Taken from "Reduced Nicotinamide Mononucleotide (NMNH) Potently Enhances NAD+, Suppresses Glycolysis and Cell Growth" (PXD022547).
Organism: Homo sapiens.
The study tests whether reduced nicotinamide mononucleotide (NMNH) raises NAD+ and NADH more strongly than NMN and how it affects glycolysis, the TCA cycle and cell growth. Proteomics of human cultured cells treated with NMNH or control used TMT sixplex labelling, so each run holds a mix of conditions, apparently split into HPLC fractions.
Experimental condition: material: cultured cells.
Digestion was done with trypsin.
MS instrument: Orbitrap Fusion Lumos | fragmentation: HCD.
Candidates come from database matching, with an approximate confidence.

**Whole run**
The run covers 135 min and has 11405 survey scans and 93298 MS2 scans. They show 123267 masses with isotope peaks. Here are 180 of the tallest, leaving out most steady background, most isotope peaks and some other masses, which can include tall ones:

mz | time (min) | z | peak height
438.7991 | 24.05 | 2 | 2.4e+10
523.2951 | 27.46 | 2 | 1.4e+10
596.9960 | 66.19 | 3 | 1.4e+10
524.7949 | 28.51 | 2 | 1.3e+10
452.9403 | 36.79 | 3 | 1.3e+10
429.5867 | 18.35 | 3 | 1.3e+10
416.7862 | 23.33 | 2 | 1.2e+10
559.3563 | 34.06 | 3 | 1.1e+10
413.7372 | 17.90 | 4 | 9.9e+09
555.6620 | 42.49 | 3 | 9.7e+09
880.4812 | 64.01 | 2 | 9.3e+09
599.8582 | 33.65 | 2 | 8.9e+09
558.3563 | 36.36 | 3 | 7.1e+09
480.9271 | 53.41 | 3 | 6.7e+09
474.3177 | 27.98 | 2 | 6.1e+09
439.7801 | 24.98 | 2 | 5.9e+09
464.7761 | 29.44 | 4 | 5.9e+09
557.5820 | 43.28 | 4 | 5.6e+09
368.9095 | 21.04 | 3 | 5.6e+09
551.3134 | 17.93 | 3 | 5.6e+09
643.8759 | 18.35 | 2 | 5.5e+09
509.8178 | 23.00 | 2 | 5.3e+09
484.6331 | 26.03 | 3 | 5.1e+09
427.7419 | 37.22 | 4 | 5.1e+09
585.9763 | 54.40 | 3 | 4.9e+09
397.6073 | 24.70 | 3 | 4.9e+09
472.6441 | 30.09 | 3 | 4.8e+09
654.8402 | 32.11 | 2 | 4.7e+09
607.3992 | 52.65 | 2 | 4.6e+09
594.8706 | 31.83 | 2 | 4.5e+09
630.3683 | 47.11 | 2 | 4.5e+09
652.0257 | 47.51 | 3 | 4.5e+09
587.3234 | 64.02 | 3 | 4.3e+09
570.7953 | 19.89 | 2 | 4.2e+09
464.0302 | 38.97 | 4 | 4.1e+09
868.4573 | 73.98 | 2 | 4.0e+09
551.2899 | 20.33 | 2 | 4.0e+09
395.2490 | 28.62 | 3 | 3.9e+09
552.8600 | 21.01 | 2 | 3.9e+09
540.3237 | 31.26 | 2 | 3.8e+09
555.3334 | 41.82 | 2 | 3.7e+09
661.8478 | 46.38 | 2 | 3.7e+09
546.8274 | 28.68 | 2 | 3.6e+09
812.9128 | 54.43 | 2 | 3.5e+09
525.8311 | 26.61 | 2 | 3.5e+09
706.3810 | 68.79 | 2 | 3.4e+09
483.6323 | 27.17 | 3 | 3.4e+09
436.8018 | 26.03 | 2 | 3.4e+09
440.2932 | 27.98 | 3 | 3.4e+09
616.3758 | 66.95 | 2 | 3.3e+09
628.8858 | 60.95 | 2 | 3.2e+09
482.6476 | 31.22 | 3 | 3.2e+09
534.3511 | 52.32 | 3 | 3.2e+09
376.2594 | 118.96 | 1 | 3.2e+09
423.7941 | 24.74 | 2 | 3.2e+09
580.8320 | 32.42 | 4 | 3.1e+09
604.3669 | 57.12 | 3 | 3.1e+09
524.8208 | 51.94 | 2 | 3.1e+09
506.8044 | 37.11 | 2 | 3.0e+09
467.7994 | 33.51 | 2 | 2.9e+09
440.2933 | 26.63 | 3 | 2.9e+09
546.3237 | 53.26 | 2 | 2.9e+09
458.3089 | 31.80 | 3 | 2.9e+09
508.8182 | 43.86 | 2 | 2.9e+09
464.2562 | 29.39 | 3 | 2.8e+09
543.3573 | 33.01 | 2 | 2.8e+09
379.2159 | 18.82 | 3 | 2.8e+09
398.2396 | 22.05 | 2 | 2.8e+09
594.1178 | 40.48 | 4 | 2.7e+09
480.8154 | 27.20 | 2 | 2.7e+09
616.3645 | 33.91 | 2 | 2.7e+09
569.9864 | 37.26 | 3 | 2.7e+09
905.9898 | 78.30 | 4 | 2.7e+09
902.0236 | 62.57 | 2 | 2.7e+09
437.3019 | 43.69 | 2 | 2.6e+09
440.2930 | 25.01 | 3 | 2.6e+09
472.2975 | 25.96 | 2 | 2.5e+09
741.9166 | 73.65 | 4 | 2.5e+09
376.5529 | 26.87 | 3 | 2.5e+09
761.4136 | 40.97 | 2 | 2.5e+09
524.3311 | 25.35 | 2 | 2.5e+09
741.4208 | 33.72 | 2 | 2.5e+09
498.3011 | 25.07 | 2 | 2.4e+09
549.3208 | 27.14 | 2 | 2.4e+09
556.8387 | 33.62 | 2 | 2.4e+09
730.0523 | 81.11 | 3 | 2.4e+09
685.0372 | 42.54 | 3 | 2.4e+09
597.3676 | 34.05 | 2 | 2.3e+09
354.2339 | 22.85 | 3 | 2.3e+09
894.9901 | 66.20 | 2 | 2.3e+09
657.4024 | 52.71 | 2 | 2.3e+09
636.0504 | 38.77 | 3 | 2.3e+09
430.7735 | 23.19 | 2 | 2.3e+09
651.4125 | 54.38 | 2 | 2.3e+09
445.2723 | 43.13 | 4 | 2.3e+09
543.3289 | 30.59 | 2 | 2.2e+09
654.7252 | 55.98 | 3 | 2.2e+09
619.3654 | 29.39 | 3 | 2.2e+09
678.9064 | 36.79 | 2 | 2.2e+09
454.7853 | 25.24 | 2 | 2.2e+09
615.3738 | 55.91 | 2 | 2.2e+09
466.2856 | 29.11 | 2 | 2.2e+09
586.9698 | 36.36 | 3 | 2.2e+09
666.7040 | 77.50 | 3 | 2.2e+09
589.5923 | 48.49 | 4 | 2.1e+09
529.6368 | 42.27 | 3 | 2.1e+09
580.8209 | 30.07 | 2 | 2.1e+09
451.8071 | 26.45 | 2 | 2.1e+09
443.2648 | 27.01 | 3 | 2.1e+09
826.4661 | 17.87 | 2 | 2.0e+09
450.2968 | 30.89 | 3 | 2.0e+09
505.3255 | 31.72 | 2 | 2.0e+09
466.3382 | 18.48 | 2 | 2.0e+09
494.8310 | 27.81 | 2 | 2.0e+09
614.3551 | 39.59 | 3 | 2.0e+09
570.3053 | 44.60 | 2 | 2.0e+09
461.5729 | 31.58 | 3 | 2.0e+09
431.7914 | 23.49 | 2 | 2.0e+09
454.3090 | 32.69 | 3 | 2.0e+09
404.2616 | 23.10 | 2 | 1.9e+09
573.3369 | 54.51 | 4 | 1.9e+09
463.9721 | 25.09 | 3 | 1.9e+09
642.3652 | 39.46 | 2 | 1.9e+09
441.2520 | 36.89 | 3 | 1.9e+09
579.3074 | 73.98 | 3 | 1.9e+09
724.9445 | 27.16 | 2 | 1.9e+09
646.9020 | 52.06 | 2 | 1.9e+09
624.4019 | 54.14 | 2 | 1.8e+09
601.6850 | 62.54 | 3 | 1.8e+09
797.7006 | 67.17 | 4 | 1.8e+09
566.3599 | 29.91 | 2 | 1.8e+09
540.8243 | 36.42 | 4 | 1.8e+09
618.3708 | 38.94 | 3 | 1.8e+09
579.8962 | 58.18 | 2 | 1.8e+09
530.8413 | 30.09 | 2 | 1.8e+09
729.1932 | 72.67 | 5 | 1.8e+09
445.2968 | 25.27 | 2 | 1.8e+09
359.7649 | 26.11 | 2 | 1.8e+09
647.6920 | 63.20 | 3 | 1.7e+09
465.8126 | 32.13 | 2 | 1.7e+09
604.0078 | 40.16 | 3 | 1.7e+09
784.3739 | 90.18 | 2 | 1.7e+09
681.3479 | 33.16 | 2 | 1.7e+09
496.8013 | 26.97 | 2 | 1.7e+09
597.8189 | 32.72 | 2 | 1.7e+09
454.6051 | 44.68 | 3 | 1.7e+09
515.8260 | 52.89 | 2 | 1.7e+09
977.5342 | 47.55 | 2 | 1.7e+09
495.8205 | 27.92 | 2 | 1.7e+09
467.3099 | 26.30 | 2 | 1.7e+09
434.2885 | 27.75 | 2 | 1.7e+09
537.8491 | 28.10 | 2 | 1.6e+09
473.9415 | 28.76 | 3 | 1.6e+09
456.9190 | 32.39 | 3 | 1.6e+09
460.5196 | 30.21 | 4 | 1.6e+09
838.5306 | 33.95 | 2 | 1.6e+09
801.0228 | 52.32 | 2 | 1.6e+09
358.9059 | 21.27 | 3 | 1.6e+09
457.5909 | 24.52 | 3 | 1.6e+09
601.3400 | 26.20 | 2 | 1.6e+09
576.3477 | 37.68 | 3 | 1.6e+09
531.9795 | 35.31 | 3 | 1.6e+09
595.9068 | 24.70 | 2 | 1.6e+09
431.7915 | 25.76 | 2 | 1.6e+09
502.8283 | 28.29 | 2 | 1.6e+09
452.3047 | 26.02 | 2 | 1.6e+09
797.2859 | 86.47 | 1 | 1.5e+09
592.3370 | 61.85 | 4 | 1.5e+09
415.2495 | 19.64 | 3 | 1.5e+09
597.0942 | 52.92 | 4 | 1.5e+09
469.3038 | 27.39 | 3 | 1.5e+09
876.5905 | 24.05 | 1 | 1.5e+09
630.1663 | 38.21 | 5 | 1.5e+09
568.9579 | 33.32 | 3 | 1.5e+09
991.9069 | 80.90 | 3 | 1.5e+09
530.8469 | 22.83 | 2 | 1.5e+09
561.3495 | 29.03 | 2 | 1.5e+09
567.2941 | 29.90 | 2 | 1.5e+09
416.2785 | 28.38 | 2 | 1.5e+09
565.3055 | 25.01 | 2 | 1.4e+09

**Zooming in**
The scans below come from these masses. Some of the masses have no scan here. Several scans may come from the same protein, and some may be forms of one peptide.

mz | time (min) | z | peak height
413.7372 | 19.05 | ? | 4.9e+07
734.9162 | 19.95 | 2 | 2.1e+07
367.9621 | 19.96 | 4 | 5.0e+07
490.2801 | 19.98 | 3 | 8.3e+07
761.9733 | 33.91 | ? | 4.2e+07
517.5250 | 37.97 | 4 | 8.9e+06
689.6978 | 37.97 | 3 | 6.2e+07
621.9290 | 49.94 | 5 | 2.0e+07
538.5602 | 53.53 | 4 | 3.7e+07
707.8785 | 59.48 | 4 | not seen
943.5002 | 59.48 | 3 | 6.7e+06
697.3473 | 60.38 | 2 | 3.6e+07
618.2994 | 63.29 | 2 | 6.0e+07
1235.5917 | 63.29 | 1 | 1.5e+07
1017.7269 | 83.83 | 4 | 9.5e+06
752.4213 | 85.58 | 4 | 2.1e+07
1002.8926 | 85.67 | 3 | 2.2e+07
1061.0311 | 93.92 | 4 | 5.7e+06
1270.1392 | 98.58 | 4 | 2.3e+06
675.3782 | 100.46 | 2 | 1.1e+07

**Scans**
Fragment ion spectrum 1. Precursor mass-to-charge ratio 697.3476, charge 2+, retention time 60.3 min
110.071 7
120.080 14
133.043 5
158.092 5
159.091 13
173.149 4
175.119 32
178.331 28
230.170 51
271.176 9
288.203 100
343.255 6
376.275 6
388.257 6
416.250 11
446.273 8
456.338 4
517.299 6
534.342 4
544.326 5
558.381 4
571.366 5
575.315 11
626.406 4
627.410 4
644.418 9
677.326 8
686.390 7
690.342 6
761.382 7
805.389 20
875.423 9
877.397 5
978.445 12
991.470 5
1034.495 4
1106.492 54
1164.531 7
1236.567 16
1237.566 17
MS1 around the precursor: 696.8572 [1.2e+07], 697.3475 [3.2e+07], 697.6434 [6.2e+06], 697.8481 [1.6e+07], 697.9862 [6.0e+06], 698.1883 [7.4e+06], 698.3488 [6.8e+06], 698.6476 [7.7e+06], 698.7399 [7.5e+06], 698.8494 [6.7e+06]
Best match: [TMT6plex]-WTC[Carbamidomethyl]QWDLR, very strong
From: Plexin-B2 (PLXNB2, O15031)
What each peak is: {"288.203": "y2", "1106.492": "b6", "230.170": "intact tag", "175.119": "y1", "805.389": "b4", "159.091": "W immonium", "978.445": "y7", "416.250": "b1", "271.176": "y2-NH3", "677.326": "b3", "517.299": "b2", "388.257": "a1", "158.092": "y1-NH3", "877.397": "y6", "991.470": "b5", "133.043": "C(cam) immonium"}

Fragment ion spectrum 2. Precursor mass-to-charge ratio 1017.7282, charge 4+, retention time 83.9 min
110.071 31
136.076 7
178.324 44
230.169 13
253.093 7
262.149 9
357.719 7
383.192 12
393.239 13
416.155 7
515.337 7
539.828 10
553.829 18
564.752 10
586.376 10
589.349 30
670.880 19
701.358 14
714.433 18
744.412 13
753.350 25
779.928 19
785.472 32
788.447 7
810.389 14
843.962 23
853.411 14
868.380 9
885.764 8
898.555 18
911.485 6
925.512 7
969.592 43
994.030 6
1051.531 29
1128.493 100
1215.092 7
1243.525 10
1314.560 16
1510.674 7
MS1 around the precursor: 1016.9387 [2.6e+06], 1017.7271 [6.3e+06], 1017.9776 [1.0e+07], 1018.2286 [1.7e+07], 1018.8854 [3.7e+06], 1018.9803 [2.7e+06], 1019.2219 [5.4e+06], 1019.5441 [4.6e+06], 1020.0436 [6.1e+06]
Best match: [TMT6plex]-ITAAQALAHAYFAQYHDPDDEPVADPYDQSFESR, very strong
From: Mitogen-activated protein kinase 14 (MAPK14, Q16539)
What each peak is: {"1128.493": "y9", "969.592": "b8", "785.472": "b6", "110.071": "H immonium", "589.349": "b10++", "1051.531": "b17++", "753.350": "y6", "843.962": "b14++", "779.928": "b13++", "670.880": "b11++", "898.555": "b7", "714.433": "b5", "553.829": "b9++", "1314.560": "y11", "853.411": "b21+++", "701.358": "b17+++", "810.389": "b20+++", "744.412": "b12++", "230.169": "intact tag", "383.192": "int. PVAD", "586.376": "b4", "1243.525": "y10", "564.752": "y9++", "868.380": "y7", "262.149": "y2", "885.764": "b22+++", "136.076": "Y immonium", "515.337": "b3", "253.093": "int. HD", "416.155": "int. YHD", "1215.092": "b20++", "1510.674": "y13", "994.030": "b16++"}

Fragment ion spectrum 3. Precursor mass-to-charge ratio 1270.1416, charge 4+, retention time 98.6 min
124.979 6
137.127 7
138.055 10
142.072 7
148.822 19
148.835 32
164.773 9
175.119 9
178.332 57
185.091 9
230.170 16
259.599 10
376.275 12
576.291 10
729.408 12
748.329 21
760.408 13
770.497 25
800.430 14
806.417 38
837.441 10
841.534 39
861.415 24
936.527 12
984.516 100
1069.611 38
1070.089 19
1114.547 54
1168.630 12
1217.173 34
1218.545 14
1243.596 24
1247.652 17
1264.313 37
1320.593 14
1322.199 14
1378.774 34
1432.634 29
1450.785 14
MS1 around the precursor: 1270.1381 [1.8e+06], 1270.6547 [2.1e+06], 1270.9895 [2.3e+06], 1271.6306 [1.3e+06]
Best match: no confident match

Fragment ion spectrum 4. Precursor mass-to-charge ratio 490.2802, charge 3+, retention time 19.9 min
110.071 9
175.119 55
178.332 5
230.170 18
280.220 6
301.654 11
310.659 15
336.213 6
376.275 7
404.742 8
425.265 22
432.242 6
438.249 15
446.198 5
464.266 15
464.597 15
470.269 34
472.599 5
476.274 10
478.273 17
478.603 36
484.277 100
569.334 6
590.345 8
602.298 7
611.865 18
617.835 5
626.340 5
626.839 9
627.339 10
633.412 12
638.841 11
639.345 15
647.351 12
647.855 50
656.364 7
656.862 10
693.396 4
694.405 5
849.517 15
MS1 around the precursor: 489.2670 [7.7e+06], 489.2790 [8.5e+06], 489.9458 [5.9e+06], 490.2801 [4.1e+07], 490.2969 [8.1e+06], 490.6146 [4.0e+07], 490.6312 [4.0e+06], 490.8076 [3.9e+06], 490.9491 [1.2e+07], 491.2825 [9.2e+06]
Best match: [TMT6plex]-K[TMT6plex]FDSSRDR, strong
From: Peptidyl-prolyl cis-trans isomerase FKBP1A (FKBP1A, P62942) (or a close relative)
What each peak is: {"484.277": "parent-H2O+++", "175.119": "y1", "647.855": "b7++", "425.265": "b3++", "230.170": "intact tag", "639.345": "b7-NH3++", "310.659": "y5++", "849.517": "b3", "301.654": "y5-H2O++", "590.345": "b6++", "602.298": "y5-H2O", "446.198": "int. DSSR"}

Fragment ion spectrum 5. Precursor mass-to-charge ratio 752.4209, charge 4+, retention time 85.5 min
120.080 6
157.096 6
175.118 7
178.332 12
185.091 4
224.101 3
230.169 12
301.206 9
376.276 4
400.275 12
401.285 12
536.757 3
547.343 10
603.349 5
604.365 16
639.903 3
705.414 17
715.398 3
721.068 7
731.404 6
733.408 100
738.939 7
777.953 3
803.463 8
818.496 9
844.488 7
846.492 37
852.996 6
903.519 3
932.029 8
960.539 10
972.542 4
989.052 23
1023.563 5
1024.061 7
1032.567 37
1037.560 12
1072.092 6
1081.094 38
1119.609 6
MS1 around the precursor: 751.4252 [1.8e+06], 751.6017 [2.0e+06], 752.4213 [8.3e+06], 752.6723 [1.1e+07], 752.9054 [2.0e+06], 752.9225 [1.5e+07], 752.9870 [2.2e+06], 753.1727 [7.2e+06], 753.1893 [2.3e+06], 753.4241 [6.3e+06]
Best match: [TMT6plex]-AVFGELPSGGGTVEK[TMT6plex]FQLQSDLLR, very strong
From: Galactose mutarotase (GALM, Q96C23)
What each peak is: {"733.408": "b5", "1081.094": "y18++", "846.492": "b6", "1032.567": "y17++", "989.052": "y16++", "705.414": "a5", "604.365": "b4", "400.275": "b2", "230.169": "intact tag", "401.285": "y3", "547.343": "b3", "960.539": "y15++", "818.496": "a6", "301.206": "b1", "803.463": "y11++", "932.029": "y14++", "175.118": "y1", "721.068": "y18+++", "1024.061": "y17-NH3++", "844.488": "y7", "738.939": "y10++", "852.996": "y12++", "731.404": "y6", "157.096": "int. PS-CO", "1119.609": "y9", "120.080": "F immonium", "1072.092": "y18-H2O++", "603.349": "y5", "1023.563": "y17-H2O++", "972.542": "y8", "185.091": "int. PS", "715.398": "b5-H2O", "903.519": "y13++"}

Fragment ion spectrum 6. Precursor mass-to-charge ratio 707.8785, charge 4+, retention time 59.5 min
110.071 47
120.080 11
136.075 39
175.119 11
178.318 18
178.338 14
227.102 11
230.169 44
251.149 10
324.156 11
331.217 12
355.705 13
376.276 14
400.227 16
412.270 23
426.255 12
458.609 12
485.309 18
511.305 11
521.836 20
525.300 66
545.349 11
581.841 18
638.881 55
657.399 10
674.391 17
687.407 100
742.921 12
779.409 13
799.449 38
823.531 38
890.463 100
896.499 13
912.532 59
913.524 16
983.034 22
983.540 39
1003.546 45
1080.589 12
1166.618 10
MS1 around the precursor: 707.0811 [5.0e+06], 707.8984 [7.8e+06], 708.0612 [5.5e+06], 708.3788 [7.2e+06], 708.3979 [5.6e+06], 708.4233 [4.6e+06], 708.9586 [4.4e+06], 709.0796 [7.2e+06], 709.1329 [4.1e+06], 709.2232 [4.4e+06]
Best match: [TMT6plex]-TLTETDLYC[Carbamidomethyl]EPPEVQPPPK[TMT6plex]R, very strong
From: Plexin-B2 (PLXNB2, O15031)
What each peak is: {"687.407": "y10++", "890.463": "b6", "638.881": "y9++", "1003.546": "b7", "230.169": "intact tag", "136.075": "Y immonium", "823.531": "y5", "412.270": "y5++", "581.841": "y8-NH3++", "674.391": "b4", "458.609": "y10+++", "426.255": "y9+++", "742.921": "y11-H2O++", "331.217": "b1", "324.156": "int. EPP", "175.119": "y1", "227.102": "int. EP", "545.349": "b3", "1166.618": "b8"}

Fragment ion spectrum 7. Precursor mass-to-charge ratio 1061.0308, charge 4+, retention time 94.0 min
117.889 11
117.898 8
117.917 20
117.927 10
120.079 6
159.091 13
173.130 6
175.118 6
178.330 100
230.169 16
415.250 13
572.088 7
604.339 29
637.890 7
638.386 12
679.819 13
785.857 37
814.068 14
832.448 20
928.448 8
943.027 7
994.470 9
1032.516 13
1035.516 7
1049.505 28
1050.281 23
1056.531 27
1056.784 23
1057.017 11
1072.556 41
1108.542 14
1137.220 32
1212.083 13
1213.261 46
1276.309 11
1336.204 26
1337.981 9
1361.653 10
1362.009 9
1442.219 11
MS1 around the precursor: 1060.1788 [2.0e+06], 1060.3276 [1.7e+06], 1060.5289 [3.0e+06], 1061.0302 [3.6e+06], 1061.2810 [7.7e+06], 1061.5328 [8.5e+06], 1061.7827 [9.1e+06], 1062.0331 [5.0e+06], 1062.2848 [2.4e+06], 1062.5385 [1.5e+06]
Best match: [TMT6plex]-GQPC[Carbamidomethyl]SC[Carbamidomethyl]WPRPDSVVLEWRPGSTAQILSDLDLTSQR, strong
From: Plexin-B2 (PLXNB2, O15031)
What each peak is: {"1213.261": "b30+++", "1072.556": "y19++", "785.857": "b11++", "1137.220": "b28+++", "604.339": "y5", "1049.505": "b16++", "1056.531": "parent-H2O++++", "1336.204": "y24++", "1056.784": "parent-NH3++++", "832.448": "y7", "230.169": "intact tag", "814.068": "b18+++", "679.819": "b9++", "415.250": "b2", "159.091": "W immonium", "1212.083": "b18-NH3++", "1276.309": "y33+++", "994.470": "b24+++", "928.448": "b14++", "175.118": "y1"}

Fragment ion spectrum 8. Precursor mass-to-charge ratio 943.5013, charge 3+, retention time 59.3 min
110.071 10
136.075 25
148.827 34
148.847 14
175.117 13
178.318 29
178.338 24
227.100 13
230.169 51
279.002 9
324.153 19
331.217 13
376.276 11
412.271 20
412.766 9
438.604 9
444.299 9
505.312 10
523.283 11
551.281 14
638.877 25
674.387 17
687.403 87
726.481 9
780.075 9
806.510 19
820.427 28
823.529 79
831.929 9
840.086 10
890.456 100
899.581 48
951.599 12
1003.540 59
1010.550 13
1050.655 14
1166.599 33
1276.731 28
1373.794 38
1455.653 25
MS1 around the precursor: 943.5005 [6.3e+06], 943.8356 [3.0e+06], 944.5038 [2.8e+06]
The same neutral mass as scan 6, at another charge and at about the same time. The peaks in common include that scan's b6, b7, b8, y1, y5, y5++, y9++ and y10++.
Best match: [TMT6plex]-TLTETDLYC[Carbamidomethyl]EPPEVQPPPK[TMT6plex]R, very strong
From: Plexin-B2 (PLXNB2, O15031)
What each peak is: {"890.456": "b6", "687.403": "y10++", "823.529": "y5", "1003.540": "b7", "230.169": "intact tag", "1373.794": "y10", "1166.599": "b8", "1276.731": "y9", "136.075": "Y immonium", "638.877": "y9++", "1455.653": "b10", "412.271": "y5++", "324.153": "int. EPP", "806.510": "y5-NH3", "674.387": "b4", "551.281": "int. PPEVQ", "1050.655": "y7", "331.217": "b1", "175.117": "y1", "227.100": "int. EP", "951.599": "y6", "726.481": "y4", "831.929": "y12++", "444.299": "b2"}

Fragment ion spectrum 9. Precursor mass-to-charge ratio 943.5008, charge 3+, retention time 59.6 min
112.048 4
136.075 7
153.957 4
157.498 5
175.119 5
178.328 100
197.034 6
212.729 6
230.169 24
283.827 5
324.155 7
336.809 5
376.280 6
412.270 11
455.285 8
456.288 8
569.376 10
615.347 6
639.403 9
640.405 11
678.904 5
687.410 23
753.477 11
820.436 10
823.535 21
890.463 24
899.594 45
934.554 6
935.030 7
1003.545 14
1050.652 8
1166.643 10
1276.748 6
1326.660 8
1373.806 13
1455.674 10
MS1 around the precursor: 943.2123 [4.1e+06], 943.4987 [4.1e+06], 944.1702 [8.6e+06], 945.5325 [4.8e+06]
Same precursor as scan 8 and at about the same time. Recurring here: that scan's b10, y1, y5, y5++, y7, y9, y10 and y10++.
Best match: [TMT6plex]-TLTETDLYC[Carbamidomethyl]EPPEVQPPPK[TMT6plex]R, strong
From: Plexin-B2 (PLXNB2, O15031)
What each peak is: {"890.463": "b6", "230.169": "intact tag", "687.410": "y10++", "823.535": "y5", "1003.545": "b7", "1373.806": "y10", "412.270": "y5++", "1455.674": "b10", "1326.660": "b9", "1050.652": "y7", "136.075": "Y immonium", "324.155": "int. EPP", "1276.748": "y9", "934.554": "y6-NH3", "678.904": "y10-NH3++", "175.119": "y1"}

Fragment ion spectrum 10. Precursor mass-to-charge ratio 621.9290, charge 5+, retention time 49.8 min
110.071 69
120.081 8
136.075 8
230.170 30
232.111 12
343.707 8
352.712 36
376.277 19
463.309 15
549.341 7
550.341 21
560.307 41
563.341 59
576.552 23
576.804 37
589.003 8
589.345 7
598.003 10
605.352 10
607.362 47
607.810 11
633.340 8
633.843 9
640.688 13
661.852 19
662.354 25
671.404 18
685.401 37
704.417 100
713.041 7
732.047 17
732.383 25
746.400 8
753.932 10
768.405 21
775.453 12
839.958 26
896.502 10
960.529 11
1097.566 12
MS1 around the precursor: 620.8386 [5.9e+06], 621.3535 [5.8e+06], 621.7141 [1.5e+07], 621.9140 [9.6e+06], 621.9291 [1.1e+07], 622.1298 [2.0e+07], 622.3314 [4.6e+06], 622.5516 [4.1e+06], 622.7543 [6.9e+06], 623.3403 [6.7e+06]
Best match: [TMT6plex]-DIFYK[TMT6plex]PFHGDIQC[Carbamidomethyl]GGHAPGSSK[TMT6plex], very strong
From: Plexin-B2 (PLXNB2, O15031)
What each peak is: {"704.417": "y5", "110.071": "H immonium", "563.341": "b5++", "607.362": "y4", "560.307": "b10+++", "685.401": "b7++", "352.712": "y5++", "230.170": "intact tag", "839.958": "b10++", "732.383": "b15+++ M+1", "550.341": "y3", "376.277": "y1", "732.047": "b15+++", "463.309": "y2", "640.688": "b12+++", "775.453": "y6", "1097.566": "b15++", "960.529": "b12++", "605.352": "b3", "896.502": "b11++", "753.932": "b8++", "598.003": "b11+++", "136.075": "Y immonium", "120.081": "F immonium", "343.707": "y5-H2O++", "713.041": "b14+++"}

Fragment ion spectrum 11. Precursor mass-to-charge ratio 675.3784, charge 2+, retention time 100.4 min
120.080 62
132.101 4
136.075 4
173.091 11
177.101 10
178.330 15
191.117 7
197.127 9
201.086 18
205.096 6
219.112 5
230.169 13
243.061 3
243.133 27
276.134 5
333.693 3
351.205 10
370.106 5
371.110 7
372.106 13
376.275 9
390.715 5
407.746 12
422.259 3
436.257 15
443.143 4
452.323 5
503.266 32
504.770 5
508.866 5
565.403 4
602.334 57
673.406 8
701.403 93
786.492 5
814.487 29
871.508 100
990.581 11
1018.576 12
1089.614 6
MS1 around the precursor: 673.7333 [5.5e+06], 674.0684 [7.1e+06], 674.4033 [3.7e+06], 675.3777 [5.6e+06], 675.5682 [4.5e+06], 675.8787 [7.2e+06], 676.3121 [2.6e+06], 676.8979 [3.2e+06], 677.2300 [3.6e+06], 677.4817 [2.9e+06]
Best match: [TMT6plex]-ASDVVLGFAEL, very strong
From: Galactose mutarotase (GALM, Q96C23)
What each peak is: {"871.508": "b7", "701.403": "b5", "120.080": "F immonium", "602.334": "b4", "503.266": "b3", "814.487": "b6", "243.133": "y2-H2O", "201.086": "int. AE", "230.169": "intact tag", "1018.576": "b8", "173.091": "int. AE-CO", "990.581": "a8", "177.101": "int. GF-CO", "673.406": "a5", "191.117": "int. FA-CO", "205.096": "int. GF", "1089.614": "b9", "786.492": "a6", "219.112": "int. FA", "276.134": "int. GFA", "132.101": "y1"}

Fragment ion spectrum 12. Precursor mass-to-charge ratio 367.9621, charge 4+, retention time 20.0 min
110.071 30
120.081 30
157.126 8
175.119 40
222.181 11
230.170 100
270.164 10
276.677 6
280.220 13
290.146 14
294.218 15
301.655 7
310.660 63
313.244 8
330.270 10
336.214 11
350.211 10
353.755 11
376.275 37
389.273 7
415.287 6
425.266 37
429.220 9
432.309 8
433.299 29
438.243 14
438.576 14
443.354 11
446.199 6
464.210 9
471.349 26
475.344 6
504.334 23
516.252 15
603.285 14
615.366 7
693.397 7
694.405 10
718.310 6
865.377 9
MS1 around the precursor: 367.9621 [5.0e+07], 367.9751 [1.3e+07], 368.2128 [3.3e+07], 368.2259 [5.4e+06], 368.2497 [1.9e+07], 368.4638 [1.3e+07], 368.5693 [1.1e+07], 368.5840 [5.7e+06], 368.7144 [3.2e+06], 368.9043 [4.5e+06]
Same neutral mass as scan 4, at another charge and at about the same time. Recurring here: that scan's b3++, y1 and y5++.
Best match: [TMT6plex]-K[TMT6plex]FDSSRDR, very strong
From: Peptidyl-prolyl cis-trans isomerase FKBP1A (FKBP1A, P62942) (or a close relative)
What each peak is: {"230.170": "intact tag", "310.660": "y5++", "175.119": "y1", "425.266": "b3++", "120.081": "F immonium", "294.218": "b1++", "516.252": "y4-NH3", "603.285": "y5-NH3", "290.146": "y2", "429.220": "y3-NH3", "865.377": "y7-NH3", "301.655": "y5-H2O++", "446.199": "int. DSSR", "718.310": "y6-NH3"}

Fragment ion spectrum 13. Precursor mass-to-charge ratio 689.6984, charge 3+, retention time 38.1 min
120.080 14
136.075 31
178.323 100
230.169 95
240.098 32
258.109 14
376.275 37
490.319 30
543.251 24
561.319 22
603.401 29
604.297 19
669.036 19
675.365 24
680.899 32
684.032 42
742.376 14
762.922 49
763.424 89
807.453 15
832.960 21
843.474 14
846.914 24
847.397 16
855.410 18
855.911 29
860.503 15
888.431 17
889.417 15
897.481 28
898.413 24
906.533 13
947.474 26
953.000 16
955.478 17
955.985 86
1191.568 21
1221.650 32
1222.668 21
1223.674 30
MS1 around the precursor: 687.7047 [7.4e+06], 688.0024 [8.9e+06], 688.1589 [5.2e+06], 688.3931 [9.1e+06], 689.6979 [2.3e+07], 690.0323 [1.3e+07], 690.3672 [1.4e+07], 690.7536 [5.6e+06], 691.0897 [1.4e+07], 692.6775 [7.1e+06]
Best match: [Acetyl]-SQERPTFYRQELNK[TMT6plex], very strong
From: Mitogen-activated protein kinase 14 (MAPK14, Q16539)
What each peak is: {"230.169": "intact tag", "763.424": "y10++ M+1", "762.922": "y10++", "376.275": "y1", "240.098": "b2-H2O", "136.075": "Y immonium", "490.319": "y2", "603.401": "y3", "543.251": "b4", "604.297": "b9++", "888.431": "b7", "860.503": "y5", "258.109": "b2", "843.474": "y5-NH3", "120.080": "F immonium"}

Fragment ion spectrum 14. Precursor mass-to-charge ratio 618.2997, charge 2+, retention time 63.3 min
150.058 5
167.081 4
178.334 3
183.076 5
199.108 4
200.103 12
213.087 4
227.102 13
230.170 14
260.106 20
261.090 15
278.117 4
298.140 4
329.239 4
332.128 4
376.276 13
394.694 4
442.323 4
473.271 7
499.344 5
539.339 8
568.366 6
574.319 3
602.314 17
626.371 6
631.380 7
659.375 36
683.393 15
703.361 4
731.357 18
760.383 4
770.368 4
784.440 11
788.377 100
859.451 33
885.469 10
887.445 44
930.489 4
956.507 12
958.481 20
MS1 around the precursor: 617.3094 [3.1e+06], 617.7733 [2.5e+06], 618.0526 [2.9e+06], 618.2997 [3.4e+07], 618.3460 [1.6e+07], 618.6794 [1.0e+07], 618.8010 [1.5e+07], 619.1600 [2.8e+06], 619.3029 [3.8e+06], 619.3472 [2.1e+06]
Best match: [TMT6plex]-GWEEGVAQM, very strong
From: Peptidyl-prolyl cis-trans isomerase FKBP1A (FKBP1A, P62942)
What each peak is: {"788.377": "b5", "887.445": "b6", "859.451": "a6", "260.106": "y2-H2O", "958.481": "b7", "731.357": "b4", "602.314": "b3", "261.090": "y2-NH3", "230.170": "intact tag", "200.103": "int. AQ", "473.271": "b2", "150.058": "y1", "332.128": "y3-NH3", "770.368": "b5-H2O", "278.117": "y2", "703.361": "a4", "760.383": "a5", "930.489": "a7", "574.319": "a3"}

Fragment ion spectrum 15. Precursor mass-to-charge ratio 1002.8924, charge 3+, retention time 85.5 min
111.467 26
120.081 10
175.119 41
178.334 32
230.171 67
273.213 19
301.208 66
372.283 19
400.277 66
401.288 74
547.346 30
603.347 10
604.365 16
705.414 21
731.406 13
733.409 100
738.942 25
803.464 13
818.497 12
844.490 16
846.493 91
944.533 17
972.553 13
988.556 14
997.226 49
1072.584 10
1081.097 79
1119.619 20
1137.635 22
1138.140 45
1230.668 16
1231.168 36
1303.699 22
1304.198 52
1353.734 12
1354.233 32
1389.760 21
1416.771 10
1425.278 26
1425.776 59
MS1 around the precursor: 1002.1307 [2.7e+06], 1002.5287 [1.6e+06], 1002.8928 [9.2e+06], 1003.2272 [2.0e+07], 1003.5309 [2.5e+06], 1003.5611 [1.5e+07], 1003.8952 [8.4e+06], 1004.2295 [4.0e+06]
Same neutral mass as scan 5, in a different charge state and at about the same time. Shared peaks include that scan's y5, y6, y7, y8, y9, y10++, y11++ and y18++.
Best match: [TMT6plex]-AVFGELPSGGGTVEK[TMT6plex]FQLQSDLLR, very strong
From: Galactose mutarotase (GALM, Q96C23)
What each peak is: {"733.409": "b5", "846.493": "b6", "1081.097": "y18++", "401.288": "y3", "230.171": "intact tag", "301.208": "b1", "400.277": "b2", "1304.198": "y22++", "997.226": "parent-NH3+++", "1138.140": "y19++ M+1", "175.119": "y1", "1231.168": "y21++ M+1", "1354.233": "y23++ M+1", "547.346": "b3", "738.942": "y10++", "1137.635": "y19++", "1303.699": "b21++", "705.414": "a5", "1119.619": "y9", "273.213": "a1", "372.283": "a2", "944.533": "b15++", "1230.668": "y21++", "844.490": "y7", "604.365": "b4", "972.553": "y8", "803.464": "y11++", "731.406": "y6", "818.497": "a6", "1353.734": "y23++", "1072.584": "y18-NH3++", "120.081": "F immonium", "1416.771": "b23++", "603.347": "y5"}

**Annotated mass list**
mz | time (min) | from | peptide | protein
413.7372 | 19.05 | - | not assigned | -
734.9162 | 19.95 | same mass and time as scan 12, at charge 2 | [TMT6plex]-K[TMT6plex]FDSSRDR | FKBP1A (or a close relative)
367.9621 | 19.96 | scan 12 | [TMT6plex]-K[TMT6plex]FDSSRDR | FKBP1A (or a close relative)
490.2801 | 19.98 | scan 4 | [TMT6plex]-K[TMT6plex]FDSSRDR | FKBP1A (or a close relative)
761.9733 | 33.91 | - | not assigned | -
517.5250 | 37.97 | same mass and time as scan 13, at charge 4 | [Acetyl]-SQERPTFYRQELNK[TMT6plex] | MAPK14
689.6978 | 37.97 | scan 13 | [Acetyl]-SQERPTFYRQELNK[TMT6plex] | MAPK14
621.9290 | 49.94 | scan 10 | [TMT6plex]-DIFYK[TMT6plex]PFHGDIQC[Carbamidomethyl]GGHAPGSSK[TMT6plex] | PLXNB2
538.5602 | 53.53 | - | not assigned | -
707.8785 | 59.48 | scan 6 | [TMT6plex]-TLTETDLYC[Carbamidomethyl]EPPEVQPPPK[TMT6plex]R | PLXNB2
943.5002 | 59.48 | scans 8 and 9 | [TMT6plex]-TLTETDLYC[Carbamidomethyl]EPPEVQPPPK[TMT6plex]R | PLXNB2
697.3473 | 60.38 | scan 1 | [TMT6plex]-WTC[Carbamidomethyl]QWDLR | PLXNB2
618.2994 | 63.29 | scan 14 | [TMT6plex]-GWEEGVAQM | FKBP1A
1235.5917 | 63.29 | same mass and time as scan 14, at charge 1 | [TMT6plex]-GWEEGVAQM | FKBP1A
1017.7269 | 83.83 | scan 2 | [TMT6plex]-ITAAQALAHAYFAQYHDPDDEPVADPYDQSFESR | MAPK14
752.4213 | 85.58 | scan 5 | [TMT6plex]-AVFGELPSGGGTVEK[TMT6plex]FQLQSDLLR | GALM
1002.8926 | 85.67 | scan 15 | [TMT6plex]-AVFGELPSGGGTVEK[TMT6plex]FQLQSDLLR | GALM
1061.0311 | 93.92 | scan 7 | [TMT6plex]-GQPC[Carbamidomethyl]SC[Carbamidomethyl]WPRPDSVVLEWRPGSTAQILSDLDLTSQR | PLXNB2
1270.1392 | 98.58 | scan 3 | not assigned | -
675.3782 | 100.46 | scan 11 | [TMT6plex]-ASDVVLGFAEL | GALM

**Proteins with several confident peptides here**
- Scans 1, 6, 7, 8, 9 and 10: 4 peptides of Plexin-B2 (PLXNB2, O15031). These scans cover residues 339-360, 635-642, 1141-1160 and 1501-1535 of its 1838 residues.
- Scans 2 and 13: 2 peptides of Mitogen-activated protein kinase 14 (MAPK14, Q16539). These scans cover residues 2-15 and 297-330 of its 360 residues.
- Scans 4, 12 and 14: 2 peptides of Peptidyl-prolyl cis-trans isomerase FKBP1A (FKBP1A, P62942). These scans cover residues 36-43 and 59-67 of its 108 residues. 1 of the peptides could also come from a close relative.
- Scans 5, 11 and 15: 2 peptides of Galactose mutarotase (GALM, Q96C23). These scans cover residues 7-30 and 52-62 of its 342 residues.